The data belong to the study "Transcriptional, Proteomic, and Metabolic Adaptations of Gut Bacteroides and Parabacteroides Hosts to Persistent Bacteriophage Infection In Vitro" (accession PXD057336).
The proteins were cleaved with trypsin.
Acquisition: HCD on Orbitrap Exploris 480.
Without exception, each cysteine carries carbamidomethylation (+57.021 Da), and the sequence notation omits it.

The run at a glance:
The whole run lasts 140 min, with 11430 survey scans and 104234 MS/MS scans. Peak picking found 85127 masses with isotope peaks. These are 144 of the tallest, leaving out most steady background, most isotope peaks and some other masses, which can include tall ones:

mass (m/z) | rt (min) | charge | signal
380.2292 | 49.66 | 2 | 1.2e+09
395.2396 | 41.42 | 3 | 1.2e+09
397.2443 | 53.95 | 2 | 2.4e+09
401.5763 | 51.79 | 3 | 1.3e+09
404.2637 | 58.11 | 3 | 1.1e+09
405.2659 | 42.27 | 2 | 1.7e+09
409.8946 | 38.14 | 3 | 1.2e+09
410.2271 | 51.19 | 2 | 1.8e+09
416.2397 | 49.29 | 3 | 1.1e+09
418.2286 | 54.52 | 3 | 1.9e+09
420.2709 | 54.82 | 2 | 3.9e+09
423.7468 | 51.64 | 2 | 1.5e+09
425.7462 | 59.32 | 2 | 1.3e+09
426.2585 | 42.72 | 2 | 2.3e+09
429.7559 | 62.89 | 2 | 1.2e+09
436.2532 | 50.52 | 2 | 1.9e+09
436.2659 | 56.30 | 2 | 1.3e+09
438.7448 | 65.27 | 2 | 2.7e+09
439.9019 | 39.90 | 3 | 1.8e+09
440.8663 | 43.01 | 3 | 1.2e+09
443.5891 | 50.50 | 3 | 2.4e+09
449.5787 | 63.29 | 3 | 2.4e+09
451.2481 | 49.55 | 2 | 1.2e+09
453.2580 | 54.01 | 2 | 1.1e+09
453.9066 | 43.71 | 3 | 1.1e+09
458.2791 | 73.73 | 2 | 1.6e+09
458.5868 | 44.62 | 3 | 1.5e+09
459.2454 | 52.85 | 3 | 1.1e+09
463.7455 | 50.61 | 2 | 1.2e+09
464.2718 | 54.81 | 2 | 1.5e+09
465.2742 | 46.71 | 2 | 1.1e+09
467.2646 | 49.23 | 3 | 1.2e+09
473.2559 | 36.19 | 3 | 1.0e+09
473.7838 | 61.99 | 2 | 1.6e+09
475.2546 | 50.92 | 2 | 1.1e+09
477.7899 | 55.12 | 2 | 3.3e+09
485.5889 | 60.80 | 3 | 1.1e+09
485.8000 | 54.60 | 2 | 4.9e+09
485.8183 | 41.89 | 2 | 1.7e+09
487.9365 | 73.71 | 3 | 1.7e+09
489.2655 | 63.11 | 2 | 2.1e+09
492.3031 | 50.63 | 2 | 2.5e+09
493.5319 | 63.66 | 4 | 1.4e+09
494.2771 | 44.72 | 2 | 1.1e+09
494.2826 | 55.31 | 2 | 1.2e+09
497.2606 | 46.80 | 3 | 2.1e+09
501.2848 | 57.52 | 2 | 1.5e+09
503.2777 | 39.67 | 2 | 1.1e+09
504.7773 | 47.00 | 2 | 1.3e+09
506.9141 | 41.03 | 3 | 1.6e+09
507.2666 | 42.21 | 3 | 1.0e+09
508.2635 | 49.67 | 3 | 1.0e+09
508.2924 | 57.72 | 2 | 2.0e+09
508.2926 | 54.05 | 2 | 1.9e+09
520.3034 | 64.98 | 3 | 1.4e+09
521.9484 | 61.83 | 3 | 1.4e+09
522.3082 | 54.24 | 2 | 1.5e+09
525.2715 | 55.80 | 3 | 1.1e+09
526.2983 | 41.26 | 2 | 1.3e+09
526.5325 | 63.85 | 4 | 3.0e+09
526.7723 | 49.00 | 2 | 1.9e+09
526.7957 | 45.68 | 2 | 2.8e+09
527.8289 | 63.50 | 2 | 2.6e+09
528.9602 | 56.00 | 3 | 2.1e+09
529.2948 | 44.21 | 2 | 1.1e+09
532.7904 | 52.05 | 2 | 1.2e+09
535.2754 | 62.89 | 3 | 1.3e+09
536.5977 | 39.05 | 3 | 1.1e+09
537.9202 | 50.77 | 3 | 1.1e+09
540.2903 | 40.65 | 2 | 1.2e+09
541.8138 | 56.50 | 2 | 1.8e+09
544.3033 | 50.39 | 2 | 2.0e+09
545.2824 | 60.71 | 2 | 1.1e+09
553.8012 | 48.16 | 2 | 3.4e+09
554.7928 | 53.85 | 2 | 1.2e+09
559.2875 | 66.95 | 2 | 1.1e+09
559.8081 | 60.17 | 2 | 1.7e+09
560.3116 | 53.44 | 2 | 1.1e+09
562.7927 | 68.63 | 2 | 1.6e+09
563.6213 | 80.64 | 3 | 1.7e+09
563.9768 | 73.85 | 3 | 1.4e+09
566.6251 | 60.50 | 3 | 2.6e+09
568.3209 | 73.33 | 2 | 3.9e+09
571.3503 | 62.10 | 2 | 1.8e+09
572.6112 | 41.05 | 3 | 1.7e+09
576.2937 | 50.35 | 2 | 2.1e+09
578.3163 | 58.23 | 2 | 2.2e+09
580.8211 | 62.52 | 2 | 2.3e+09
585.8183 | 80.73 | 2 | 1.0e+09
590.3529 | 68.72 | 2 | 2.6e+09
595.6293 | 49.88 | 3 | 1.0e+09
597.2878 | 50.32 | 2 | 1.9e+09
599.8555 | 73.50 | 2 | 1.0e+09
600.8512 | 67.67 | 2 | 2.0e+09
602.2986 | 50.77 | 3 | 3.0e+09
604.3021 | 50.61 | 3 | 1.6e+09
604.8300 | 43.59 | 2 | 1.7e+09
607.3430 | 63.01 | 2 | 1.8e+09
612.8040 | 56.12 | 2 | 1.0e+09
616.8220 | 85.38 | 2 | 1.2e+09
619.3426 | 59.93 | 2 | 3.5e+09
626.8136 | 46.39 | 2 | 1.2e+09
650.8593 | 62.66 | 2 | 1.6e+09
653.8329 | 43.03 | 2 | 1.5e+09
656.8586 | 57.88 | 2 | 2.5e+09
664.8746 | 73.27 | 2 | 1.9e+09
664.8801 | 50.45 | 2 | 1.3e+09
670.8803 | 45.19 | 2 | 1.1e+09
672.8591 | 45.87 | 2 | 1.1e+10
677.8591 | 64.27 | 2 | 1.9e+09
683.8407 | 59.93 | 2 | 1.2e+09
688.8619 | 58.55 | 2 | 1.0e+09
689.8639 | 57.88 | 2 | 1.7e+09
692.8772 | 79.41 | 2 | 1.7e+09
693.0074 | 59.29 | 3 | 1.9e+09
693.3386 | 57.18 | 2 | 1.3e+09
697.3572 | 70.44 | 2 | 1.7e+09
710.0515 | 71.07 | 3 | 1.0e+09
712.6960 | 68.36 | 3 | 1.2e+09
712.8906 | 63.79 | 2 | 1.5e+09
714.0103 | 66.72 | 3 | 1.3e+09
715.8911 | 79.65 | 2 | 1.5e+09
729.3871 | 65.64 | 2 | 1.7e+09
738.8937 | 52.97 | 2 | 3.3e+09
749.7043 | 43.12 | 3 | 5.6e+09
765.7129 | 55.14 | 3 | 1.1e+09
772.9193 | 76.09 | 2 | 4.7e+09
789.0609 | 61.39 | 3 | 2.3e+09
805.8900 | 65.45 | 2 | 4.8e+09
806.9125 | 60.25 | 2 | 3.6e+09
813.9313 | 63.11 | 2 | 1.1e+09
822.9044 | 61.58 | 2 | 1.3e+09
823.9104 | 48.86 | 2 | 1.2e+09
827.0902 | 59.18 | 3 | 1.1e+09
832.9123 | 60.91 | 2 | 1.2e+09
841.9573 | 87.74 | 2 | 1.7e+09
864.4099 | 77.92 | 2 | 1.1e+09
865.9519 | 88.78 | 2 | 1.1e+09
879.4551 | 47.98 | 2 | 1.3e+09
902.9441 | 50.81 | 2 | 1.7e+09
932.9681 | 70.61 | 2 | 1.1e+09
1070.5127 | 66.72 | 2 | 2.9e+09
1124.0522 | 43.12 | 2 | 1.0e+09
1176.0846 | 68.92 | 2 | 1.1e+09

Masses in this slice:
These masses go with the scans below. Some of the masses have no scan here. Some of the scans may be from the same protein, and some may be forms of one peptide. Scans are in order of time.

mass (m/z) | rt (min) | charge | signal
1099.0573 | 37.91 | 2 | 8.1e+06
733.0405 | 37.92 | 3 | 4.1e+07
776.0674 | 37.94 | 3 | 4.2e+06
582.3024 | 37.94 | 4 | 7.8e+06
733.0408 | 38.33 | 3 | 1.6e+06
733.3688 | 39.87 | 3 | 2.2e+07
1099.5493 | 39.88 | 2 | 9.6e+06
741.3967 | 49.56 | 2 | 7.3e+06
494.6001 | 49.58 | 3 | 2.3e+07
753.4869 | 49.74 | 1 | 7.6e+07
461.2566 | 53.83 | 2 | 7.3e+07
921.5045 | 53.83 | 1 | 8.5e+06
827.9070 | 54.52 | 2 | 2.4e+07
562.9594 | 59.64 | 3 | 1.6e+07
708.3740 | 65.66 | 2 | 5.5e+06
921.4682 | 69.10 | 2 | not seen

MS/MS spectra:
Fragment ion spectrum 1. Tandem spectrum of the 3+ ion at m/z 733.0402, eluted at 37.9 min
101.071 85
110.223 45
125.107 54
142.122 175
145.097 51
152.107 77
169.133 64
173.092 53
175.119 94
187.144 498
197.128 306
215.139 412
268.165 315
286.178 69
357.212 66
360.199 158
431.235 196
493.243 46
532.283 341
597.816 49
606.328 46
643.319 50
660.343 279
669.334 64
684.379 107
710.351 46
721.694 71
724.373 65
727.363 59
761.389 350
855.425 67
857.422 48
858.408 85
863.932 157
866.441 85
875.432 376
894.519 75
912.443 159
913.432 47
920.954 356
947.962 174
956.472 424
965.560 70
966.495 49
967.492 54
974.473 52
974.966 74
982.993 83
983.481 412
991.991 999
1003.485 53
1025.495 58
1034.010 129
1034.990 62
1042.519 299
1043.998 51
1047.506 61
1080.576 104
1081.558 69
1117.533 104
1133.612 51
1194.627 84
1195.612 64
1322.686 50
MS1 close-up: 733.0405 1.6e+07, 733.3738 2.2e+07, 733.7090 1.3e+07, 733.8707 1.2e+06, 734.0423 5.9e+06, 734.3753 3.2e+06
Peak identities: 101.071 -> Q immonium | 145.097 -> TA-CO internal | 173.092 -> TA internal | 175.119 -> y1 | 187.144 -> a2 | 197.128 -> b2-H2O | 215.139 -> b2 | 268.165 -> b3-H2O | 286.178 -> b3 | 357.212 -> b4 | 360.199 -> y3 | 431.235 -> y4 | 493.243 -> y9-H2O++ | 532.283 -> y5 | 597.816 -> b12++ | 643.319 -> y6-NH3 | 660.343 -> y6 | 684.379 -> b7 | 710.351 -> b14-NH3++ | 727.363 -> precursor-NH3+++ | 761.389 -> y7 | 855.425 -> y16-NH3++ | 857.422 -> y8-H2O | 858.408 -> y8-NH3 | 863.932 -> y16++ | 875.432 -> y8 | 894.519 -> b9 | 912.443 -> y17-NH3++ | 920.954 -> y17++ | 947.962 -> b19++ | 956.472 -> y18++ | 965.560 -> b10 | 982.993 -> y19-H2O++ | 983.481 -> y19-NH3++ | 991.991 -> y19++ | 1003.485 -> y9 | 1034.010 -> y20-NH3++ | 1042.519 -> y20++ | 1080.576 -> b11 | 1117.533 -> y10 | 1194.627 -> b12 | 1322.686 -> b13
Rank 1: LTAANGRPIADNQNTQTAGQR
Conf.: 0.99
Protein: Catalase (DWZ32_19950, A0A3E4L2N4, Bacteroides intestinalis)

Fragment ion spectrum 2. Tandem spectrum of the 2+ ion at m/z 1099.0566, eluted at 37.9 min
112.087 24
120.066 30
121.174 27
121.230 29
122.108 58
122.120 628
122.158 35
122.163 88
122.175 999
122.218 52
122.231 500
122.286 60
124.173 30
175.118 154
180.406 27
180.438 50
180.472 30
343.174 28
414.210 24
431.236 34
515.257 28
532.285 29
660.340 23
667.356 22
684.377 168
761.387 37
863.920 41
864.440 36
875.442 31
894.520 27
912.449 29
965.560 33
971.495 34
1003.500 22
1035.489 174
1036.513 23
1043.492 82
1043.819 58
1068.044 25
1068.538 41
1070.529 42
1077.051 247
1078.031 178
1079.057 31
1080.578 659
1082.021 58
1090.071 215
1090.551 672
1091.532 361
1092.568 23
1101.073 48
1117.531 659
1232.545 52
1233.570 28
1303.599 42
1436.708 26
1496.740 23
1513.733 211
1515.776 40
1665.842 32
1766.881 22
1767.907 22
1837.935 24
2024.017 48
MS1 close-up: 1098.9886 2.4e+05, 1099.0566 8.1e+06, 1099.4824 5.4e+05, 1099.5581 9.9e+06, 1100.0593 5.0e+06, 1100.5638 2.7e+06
The same neutral mass as scan 1, at another charge and at about the same time. Recurring here: that scan's y4, y5, y6, y7, y8, y9, y10 and y16++.
Peak identities: 112.087 -> R-NH3 immonium | 175.118 -> y1 | 343.174 -> y3-NH3 | 414.210 -> y4-NH3 | 431.236 -> y4 | 515.257 -> y5-NH3 | 532.285 -> y5 | 660.340 -> y6 | 667.356 -> b7-NH3 | 684.377 -> b7 | 761.387 -> y7 | 863.920 -> y16++ | 875.442 -> y8 | 894.520 -> b9 | 912.449 -> y17-NH3++ | 965.560 -> b10 | 1003.500 -> y9 | 1080.578 -> b11 | 1090.071 -> precursor-H2O++ | 1090.551 -> precursor-NH3++ | 1117.531 -> y10 | 1232.545 -> y11 | 1303.599 -> y12 | 1436.708 -> b14 | 1513.733 -> y14 | 1665.842 -> b16 | 1766.881 -> b17 | 1837.935 -> b18
Rank 1: LTAANGRPIADNQNTQTAGQR
Conf.: 0.99
Protein: Catalase (DWZ32_19950, A0A3E4L2N4, Bacteroides intestinalis)

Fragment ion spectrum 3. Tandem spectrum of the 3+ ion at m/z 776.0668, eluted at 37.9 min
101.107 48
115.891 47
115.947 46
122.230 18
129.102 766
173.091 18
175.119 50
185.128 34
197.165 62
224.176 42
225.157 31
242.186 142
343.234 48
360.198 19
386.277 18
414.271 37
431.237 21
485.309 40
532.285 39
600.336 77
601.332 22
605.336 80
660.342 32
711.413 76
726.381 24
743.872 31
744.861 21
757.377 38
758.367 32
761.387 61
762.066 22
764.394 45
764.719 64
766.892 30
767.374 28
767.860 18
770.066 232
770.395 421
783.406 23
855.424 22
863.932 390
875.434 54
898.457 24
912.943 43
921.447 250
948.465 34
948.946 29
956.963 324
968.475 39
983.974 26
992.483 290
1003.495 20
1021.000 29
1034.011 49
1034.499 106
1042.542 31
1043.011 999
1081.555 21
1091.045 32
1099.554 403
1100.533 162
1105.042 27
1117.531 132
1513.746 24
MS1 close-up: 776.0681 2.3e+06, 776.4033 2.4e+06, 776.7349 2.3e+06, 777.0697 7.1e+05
Against scan 1, the neutral mass is about 129.08 Da heavier. Shared peaks include that scan's y4, y5, y6, y7, y8, y9, y10 and y16++.
Peak identities: 101.107 -> a1 | 173.091 -> TA internal | 175.119 -> y1 | 185.128 -> IA internal | 224.176 -> b2-H2O | 225.157 -> b2-NH3 | 242.186 -> b2 | 343.234 -> b3 | 360.198 -> y3 | 386.277 -> a4 | 414.271 -> b4 | 431.237 -> y4 | 485.309 -> b5 | 532.285 -> y5 | 600.336 -> b6 | 605.336 -> b12++ | 660.342 -> y6 | 726.381 -> b14++ | 757.377 -> y14++ | 761.387 -> y7 | 770.066 -> precursor-H2O+++ | 770.395 -> precursor-NH3+++ | 783.406 -> b15++ | 855.424 -> y16-NH3++ | 863.932 -> y16++ | 875.434 -> y8 | 912.943 -> y17-NH3++ | 921.447 -> y17++ | 956.963 -> y18++ | 983.974 -> y19-NH3++ | 992.483 -> y19++ | 1003.495 -> y9 | 1034.011 -> y20-H2O++ | 1034.499 -> y20-NH3++ | 1043.011 -> y20++ | 1091.045 -> y21-NH3++ | 1099.554 -> y21++ | 1117.531 -> y10 | 1513.746 -> y14
Rank 1: KLTAAN[Deamidated]GRPIADNQNTQTAGQR
Conf.: 0.99
Protein: Catalase (DWZ32_19950, A0A3E4L2N4, Bacteroides intestinalis)

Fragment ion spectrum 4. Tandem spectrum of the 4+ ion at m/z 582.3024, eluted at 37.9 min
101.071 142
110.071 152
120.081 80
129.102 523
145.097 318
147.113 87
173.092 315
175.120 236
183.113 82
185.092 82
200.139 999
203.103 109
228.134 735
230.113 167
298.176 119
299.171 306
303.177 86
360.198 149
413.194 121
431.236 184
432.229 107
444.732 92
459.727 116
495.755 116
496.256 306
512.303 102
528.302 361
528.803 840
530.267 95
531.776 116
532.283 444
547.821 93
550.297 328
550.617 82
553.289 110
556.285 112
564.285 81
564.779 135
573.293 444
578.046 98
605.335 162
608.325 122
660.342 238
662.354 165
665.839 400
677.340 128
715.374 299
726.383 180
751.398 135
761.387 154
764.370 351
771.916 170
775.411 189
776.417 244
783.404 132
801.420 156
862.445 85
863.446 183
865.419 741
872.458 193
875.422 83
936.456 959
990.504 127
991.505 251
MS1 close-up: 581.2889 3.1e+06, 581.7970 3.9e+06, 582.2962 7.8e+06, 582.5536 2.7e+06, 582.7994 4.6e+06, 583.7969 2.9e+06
The same neutral mass as scan 3, at another charge and at about the same time. Recurring here: that scan's b15++, y1, y3, y4, y5, y6, y7 and y8.
Peak identities: 101.071 -> Q immonium | 175.120 -> y1 | 303.177 -> y2 | 360.198 -> y3 | 431.236 -> y4 | 512.303 -> b10++ | 532.283 -> y5 | 547.821 -> b11++ | 556.285 -> b16+++ | 578.046 -> precursor-NH3++++ | 605.335 -> b12++ | 660.342 -> y6 | 662.354 -> b13++ | 726.383 -> b14++ | 761.387 -> y7 | 783.404 -> b15++ | 875.422 -> y8
Rank 1: KLTAAN[Deamidated]GRPIADNQNTQTAGQR
Conf.: 0.85
Alternative assignments: something else (confidence 0.15)
Protein: Catalase (DWZ32_19950, A0A3E4L2N4, Bacteroides intestinalis)

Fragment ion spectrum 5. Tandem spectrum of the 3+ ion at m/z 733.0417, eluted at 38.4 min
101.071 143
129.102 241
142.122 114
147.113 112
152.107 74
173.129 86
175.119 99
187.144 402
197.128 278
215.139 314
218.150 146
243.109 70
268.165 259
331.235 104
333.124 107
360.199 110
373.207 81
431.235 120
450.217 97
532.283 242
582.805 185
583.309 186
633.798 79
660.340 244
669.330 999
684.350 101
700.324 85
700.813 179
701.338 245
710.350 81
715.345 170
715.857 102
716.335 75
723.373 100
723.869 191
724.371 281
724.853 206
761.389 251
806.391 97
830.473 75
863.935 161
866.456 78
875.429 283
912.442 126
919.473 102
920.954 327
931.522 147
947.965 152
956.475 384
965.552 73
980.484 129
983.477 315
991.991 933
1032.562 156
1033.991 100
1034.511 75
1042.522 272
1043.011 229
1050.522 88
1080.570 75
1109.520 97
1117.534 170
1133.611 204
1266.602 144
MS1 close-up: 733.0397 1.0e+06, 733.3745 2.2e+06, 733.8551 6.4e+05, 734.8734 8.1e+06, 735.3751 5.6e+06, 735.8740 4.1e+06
The same precursor as scan 1 and at about the same time. The peaks in common include that scan's y7, y8, y10, y16++, y17++, y18++, y19++ and y20++.
Peak identities: 101.071 -> Q immonium | 175.119 -> y1 | 187.144 -> a2 | 197.128 -> b2-H2O | 215.139 -> b2 | 243.109 -> NQ internal | 268.165 -> b3-H2O | 360.199 -> y3 | 431.235 -> y4 | 532.283 -> y5 | 660.340 -> y6 | 700.324 -> y13-NH3++ | 710.350 -> b14-NH3++ | 761.389 -> y7 | 863.935 -> y16++ | 875.429 -> y8 | 912.442 -> y17-NH3++ | 920.954 -> y17++ | 947.965 -> b19++ | 956.475 -> y18++ | 965.552 -> b10 | 983.477 -> y19-NH3++ | 991.991 -> y19++ | 1033.991 -> y20-NH3++ | 1042.522 -> y20++ | 1080.570 -> b11 | 1117.534 -> y10
Rank 1: LTAANGRPIADNQNTQTAGQR
Conf.: 0.99
Protein: Catalase (DWZ32_19950, A0A3E4L2N4, Bacteroides intestinalis)

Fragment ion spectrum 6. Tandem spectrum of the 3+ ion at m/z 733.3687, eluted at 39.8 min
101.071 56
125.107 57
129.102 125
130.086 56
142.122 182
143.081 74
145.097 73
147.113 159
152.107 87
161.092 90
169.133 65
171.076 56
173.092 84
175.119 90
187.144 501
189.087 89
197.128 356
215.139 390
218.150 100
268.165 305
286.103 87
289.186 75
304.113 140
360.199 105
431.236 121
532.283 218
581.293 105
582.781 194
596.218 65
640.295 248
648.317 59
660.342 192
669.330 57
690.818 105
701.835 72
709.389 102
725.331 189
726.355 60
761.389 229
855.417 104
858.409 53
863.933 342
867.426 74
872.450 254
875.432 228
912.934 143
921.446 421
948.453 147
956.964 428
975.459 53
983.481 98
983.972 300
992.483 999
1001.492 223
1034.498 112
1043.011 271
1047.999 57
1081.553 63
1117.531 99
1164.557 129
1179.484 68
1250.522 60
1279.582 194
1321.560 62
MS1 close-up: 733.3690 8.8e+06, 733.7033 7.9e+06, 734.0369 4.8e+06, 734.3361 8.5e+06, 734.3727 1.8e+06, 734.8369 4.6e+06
Relative to scan 5, the neutral mass is about 0.98 Da heavier. The peaks in common include that scan's y3, y4, y5, y6, y7, y8, y10 and y16++. Shifted by that mass, divided by the ion's charge: scan 5's b11 to 1081.553, y17++ to 921.446, y18++ to 956.964, y19++ to 992.483, y20++ to 1043.011.
Peak identities: 101.071 -> Q immonium | 143.081 -> AA internal | 145.097 -> TA-CO internal | 173.092 -> TA internal | 175.119 -> y1 | 187.144 -> a2 | 197.128 -> b2-H2O | 215.139 -> b2 | 268.165 -> b3-H2O | 360.199 -> y3 | 431.236 -> y4 | 532.283 -> y5 | 660.342 -> y6 | 761.389 -> y7 | 855.417 -> y16-NH3++ | 858.409 -> y8-NH3 | 863.933 -> y16++ | 875.432 -> y8 | 912.934 -> y17-NH3++ | 921.446 -> y17++ | 956.964 -> y18++ | 983.481 -> y19-H2O++ | 983.972 -> y19-NH3++ | 992.483 -> y19++ | 1034.498 -> y20-NH3++ | 1043.011 -> y20++ | 1081.553 -> b11 | 1117.531 -> y10
Rank 1: LTAAN[Deamidated]GRPIADNQNTQTAGQR
Conf.: 0.98
Protein: Catalase (DWZ32_19950, A0A3E4L2N4, Bacteroides intestinalis)

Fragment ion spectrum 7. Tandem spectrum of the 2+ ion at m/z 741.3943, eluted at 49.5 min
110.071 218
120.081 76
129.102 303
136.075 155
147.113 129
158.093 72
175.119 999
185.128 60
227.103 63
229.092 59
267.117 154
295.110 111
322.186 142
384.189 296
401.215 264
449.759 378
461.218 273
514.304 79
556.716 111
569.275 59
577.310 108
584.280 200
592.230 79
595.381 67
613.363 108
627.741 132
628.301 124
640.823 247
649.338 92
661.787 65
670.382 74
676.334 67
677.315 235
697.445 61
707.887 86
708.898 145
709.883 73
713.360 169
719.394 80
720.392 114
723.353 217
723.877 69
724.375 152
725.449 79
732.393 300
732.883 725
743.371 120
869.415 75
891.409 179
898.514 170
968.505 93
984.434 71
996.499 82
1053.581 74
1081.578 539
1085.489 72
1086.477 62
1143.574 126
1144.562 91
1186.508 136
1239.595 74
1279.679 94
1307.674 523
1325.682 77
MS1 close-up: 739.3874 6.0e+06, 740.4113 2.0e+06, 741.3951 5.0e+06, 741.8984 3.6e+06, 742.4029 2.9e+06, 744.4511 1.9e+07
Peak identities: 110.071 -> H immonium | 120.081 -> F immonium | 158.093 -> y1-NH3 | 175.119 -> y1 | 185.128 -> b2 | 227.103 -> PE internal | 322.186 -> b3 | 384.189 -> y3-NH3 | 401.215 -> y3 | 449.759 -> y7++ | 514.304 -> y4 | 584.280 -> b5 | 613.363 -> y5 | 640.823 -> y10-NH3++ | 649.338 -> y10++ | 676.334 -> y11-NH3++ | 723.353 -> b6-NH3 | 732.393 -> precursor-H2O++ | 732.883 -> precursor-NH3++ | 869.415 -> b7 | 898.514 -> y7 | 968.505 -> b8 | 996.499 -> y8-NH3 | 1053.581 -> a9 | 1081.578 -> b9 | 1143.574 -> y9-NH3 | 1279.679 -> y10-H2O | 1307.674 -> b11
Rank 1: LAHFDREVIPER
Conf.: 0.99
Protein: Catalase (DWZ32_19950, A0A3E4L2N4, Bacteroides intestinalis)

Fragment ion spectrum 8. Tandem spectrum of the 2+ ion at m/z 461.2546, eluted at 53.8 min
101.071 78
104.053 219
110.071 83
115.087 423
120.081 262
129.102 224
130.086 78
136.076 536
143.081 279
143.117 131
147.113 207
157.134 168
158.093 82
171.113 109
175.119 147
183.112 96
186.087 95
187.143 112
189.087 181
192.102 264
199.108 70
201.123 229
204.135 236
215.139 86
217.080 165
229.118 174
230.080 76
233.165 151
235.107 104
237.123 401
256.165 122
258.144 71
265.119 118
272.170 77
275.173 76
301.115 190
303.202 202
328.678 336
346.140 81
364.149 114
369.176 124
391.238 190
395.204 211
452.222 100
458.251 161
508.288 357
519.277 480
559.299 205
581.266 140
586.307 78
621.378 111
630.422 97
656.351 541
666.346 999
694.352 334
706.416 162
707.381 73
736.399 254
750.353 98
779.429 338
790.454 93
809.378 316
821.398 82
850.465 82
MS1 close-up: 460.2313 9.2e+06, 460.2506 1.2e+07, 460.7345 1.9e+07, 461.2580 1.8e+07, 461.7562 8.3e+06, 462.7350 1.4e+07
Peak identities: 115.087 -> a2 | 120.081 -> F immonium | 129.102 -> y1-H2O | 130.086 -> y1-NH3 | 143.081 -> b2 | 147.113 -> y1 | 204.135 -> y2 | 256.165 -> b3 | 303.202 -> y3 | 346.140 -> FSE-H2O internal | 364.149 -> FSE internal | 519.277 -> y5 | 666.346 -> y6 | 779.429 -> y7 | 850.465 -> y8
Rank 1: AAIFSEVGK
Conf.: 0.99
Protein: Catalase (DWZ32_19950, A0A3E4L2N4, Bacteroides intestinalis)

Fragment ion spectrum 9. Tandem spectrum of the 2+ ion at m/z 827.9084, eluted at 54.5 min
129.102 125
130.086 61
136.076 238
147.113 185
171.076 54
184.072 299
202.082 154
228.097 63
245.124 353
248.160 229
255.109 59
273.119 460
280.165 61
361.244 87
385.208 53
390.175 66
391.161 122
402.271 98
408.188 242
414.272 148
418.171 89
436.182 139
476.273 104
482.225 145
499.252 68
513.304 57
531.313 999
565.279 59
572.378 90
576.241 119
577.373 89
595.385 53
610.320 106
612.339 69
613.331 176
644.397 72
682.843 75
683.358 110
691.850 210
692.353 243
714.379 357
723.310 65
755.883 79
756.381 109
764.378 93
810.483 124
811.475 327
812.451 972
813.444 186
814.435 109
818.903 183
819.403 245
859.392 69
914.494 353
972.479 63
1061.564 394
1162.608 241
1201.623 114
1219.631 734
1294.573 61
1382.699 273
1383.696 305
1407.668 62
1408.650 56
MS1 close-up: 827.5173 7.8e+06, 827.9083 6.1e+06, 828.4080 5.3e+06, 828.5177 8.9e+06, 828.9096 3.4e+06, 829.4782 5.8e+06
Peak identities: 129.102 -> y1-H2O | 130.086 -> y1-NH3 | 136.076 -> Y immonium | 147.113 -> y1 | 184.072 -> b3-H2O | 202.082 -> b3 | 245.124 -> a4 | 248.160 -> y2 | 255.109 -> b4-H2O | 273.119 -> b4 | 361.244 -> y3 | 408.188 -> a5 | 418.171 -> b5-H2O | 436.182 -> b5 | 476.273 -> y4 | 576.241 -> b7-H2O | 610.320 -> y11++ | 613.331 -> y5 | 682.843 -> y12-H2O++ | 691.850 -> y12++ | 692.353 -> y12++ isotope | 714.379 -> y6 | 723.310 -> b8-H2O | 755.883 -> y14++ | 756.381 -> y14++ isotope | 813.444 -> y7 | 818.903 -> precursor-H2O++ | 819.403 -> precursor-H2O++ isotope | 914.494 -> y8 | 1061.564 -> y9 | 1162.608 -> y10 | 1201.623 -> y11-H2O | 1219.631 -> y11 | 1294.573 -> b13 | 1382.699 -> y12 | 1383.696 -> y12 isotope
Rank 1: GSGAYGTFTVTHDITK
Conf.: 0.99
Protein: Catalase (DWZ32_19950, A0A3E4L2N4, Bacteroides intestinalis)

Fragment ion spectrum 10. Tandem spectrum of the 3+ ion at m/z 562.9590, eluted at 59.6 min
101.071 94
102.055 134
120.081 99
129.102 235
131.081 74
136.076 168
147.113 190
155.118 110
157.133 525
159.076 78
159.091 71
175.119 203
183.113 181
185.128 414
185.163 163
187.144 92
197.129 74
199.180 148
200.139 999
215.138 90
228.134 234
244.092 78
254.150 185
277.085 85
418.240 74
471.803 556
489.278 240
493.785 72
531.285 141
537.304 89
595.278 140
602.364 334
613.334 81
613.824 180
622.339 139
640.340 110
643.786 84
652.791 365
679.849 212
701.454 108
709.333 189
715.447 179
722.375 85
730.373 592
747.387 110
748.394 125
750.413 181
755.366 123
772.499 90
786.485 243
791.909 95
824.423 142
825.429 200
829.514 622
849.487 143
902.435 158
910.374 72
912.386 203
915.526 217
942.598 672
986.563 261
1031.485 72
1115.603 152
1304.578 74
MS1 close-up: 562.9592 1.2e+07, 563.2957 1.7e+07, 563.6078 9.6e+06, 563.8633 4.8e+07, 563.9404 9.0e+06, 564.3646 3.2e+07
Peak identities: 101.071 -> Q immonium | 102.055 -> E immonium | 175.119 -> y1 | 200.139 -> a2 | 228.134 -> b2 | 418.240 -> y3 | 489.278 -> y4 | 493.785 -> y9++ | 602.364 -> y5 | 613.334 -> y11-H2O++ | 613.824 -> y11-NH3++ | 622.339 -> y11++ | 679.849 -> y12++ | 715.447 -> y6 | 730.373 -> y13++ | 786.485 -> y7 | 915.526 -> y8 | 986.563 -> y9 | 1115.603 -> y10
Rank 1: NLTDQEAEAIIAKDR
Conf.: 0.99
Protein: Catalase (DWZ32_19950, A0A3E4L2N4, Bacteroides intestinalis)
Another precursor seems to contribute: GTLIDGTEFDSSYKR/3 at m/z 563.61, with 159.076 -> b2 | 640.340 -> y5 | 755.366 -> y6 | 902.435 -> y7 | 1031.485 -> y8 | 1304.578 -> y11

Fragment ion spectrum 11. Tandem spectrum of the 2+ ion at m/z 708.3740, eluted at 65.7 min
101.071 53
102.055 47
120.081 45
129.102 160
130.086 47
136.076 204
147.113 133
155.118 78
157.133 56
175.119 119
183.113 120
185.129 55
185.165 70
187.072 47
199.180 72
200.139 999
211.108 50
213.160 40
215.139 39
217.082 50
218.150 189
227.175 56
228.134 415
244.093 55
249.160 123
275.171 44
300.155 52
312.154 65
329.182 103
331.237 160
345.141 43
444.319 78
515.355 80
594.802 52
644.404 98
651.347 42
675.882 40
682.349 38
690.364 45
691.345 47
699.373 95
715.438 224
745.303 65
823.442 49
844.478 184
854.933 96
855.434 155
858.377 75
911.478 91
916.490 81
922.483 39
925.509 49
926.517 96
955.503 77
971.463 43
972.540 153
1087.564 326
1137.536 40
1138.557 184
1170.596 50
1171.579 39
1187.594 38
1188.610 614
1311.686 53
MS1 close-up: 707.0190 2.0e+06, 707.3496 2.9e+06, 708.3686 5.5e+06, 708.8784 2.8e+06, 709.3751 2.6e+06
Compared with scan 10, the neutral mass is about 271.12 Da lighter. The peaks in common include scan 10's b2. Moved by the same mass: scan 10's y3 to 147.113 (y1 here), y4 to 218.150 (y2 here), y5 to 331.237 (y3 here), y6 to 444.319 (y4 here), y7 to 515.355 (y5 here).
Peak identities: 101.071 -> Q immonium | 102.055 -> E immonium | 129.102 -> y1-H2O | 130.086 -> y1-NH3 | 147.113 -> y1 | 157.133 -> AI-CO internal | 185.129 -> AI internal | 199.180 -> II-CO internal | 200.139 -> a2 | 211.108 -> b2-NH3 | 215.139 -> LT internal | 217.082 -> TD internal | 218.150 -> y2 | 227.175 -> II internal | 228.134 -> b2 | 244.093 -> DQ internal | 312.154 -> b3-NH3 | 329.182 -> b3 | 331.237 -> y3 | 345.141 -> TDQ internal | 444.319 -> y4 | 515.355 -> y5 | 594.802 -> y11++ | 644.404 -> y6 | 651.347 -> y12++ | 699.373 -> precursor-H2O++ | 715.438 -> y7 | 844.478 -> y8 | 955.503 -> y9-NH3 | 972.540 -> y9 | 1087.564 -> y10 | 1170.596 -> y11-H2O | 1171.579 -> y11-NH3 | 1188.610 -> y11
Rank 1: NLTDQEAEAIIAK
Conf.: 0.99
Protein: Catalase (DWZ32_19950, A0A3E4L2N4, Bacteroides intestinalis)

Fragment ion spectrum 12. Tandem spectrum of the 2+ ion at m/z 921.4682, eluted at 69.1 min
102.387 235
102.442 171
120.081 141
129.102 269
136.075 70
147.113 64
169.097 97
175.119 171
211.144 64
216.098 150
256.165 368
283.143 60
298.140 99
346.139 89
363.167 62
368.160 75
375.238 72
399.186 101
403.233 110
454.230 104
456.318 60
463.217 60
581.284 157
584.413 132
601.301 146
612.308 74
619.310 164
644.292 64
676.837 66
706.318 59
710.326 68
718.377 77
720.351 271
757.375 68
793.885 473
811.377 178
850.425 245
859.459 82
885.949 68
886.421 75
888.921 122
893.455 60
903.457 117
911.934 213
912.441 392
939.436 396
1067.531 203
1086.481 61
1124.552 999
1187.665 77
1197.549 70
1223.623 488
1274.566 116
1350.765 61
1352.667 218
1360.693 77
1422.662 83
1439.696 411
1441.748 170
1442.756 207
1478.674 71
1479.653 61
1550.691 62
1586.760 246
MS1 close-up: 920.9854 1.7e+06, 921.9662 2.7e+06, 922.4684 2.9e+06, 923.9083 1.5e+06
Relative to scan 8, the neutral mass is about 920.43 Da heavier. Shared peaks include scan 8's b3. Shifted by that mass: scan 8's y1 to 1067.531 (y8 here), y2 to 1124.552 (y9 here), y3 to 1223.623 (y10 here), y5 to 1439.696 (y12 here), y6 to 1586.760 (y13 here).
Peak identities: 120.081 -> F immonium | 175.119 -> y1 | 256.165 -> b3 | 375.238 -> a4 | 403.233 -> b4 | 463.217 -> FSEV internal | 581.284 -> y4 | 601.301 -> b6-H2O | 612.308 -> y10++ | 619.310 -> b6 | 676.837 -> y11++ | 710.326 -> y5 | 718.377 -> b7 | 720.351 -> y12++ | 793.885 -> y13++ | 811.377 -> y6 | 850.425 -> y14++ | 885.949 -> y15++ | 939.436 -> y7 | 1067.531 -> y8 | 1124.552 -> y9 | 1223.623 -> y10 | 1352.667 -> y11 | 1422.662 -> y12-NH3 | 1439.696 -> y12 | 1586.760 -> y13
Rank 1: AAIFSEVGKQTECFVR
Conf.: 0.99
Protein: Catalase (DWZ32_19950, A0A3E4L2N4, Bacteroides intestinalis)

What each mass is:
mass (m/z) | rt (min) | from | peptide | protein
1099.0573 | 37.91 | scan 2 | LTAANGRPIADNQNTQTAGQR | Catalase (A0A3E4L2N4)
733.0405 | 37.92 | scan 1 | LTAANGRPIADNQNTQTAGQR | Catalase (A0A3E4L2N4)
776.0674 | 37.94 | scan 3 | KLTAAN[Deamidated]GRPIADNQNTQTAGQR | Catalase (A0A3E4L2N4)
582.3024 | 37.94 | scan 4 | KLTAAN[Deamidated]GRPIADNQNTQTAGQR | Catalase (A0A3E4L2N4)
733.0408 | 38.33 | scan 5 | LTAANGRPIADNQNTQTAGQR | Catalase (A0A3E4L2N4)
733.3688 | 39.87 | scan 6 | LTAAN[Deamidated]GRPIADNQNTQTAGQR | Catalase (A0A3E4L2N4)
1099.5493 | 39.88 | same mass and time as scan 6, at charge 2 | LTAAN[Deamidated]GRPIADNQNTQTAGQR | Catalase (A0A3E4L2N4)
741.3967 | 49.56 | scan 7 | LAHFDREVIPER | Catalase (A0A3E4L2N4)
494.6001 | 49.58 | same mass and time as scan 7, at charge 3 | LAHFDREVIPER | Catalase (A0A3E4L2N4)
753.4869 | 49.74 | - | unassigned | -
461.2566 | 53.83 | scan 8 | AAIFSEVGK | Catalase (A0A3E4L2N4)
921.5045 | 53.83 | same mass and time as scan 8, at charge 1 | AAIFSEVGK | Catalase (A0A3E4L2N4)
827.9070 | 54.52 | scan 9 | GSGAYGTFTVTHDITK | Catalase (A0A3E4L2N4)
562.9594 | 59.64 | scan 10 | NLTDQEAEAIIAKDR | Catalase (A0A3E4L2N4)
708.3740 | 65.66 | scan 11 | NLTDQEAEAIIAK | Catalase (A0A3E4L2N4)
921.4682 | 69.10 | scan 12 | AAIFSEVGKQTECFVR | Catalase (A0A3E4L2N4)

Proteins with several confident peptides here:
- Scans 1, 2, 3, 4, 5, 6, 7, 8, 9, 10, 11 and 12: 8 peptides of Catalase (DWZ32_19950, A0A3E4L2N4, Bacteroides intestinalis). These scans cover residues 5-26, 40-51, 57-72, 76-91 and 223-237 of its 488 residues.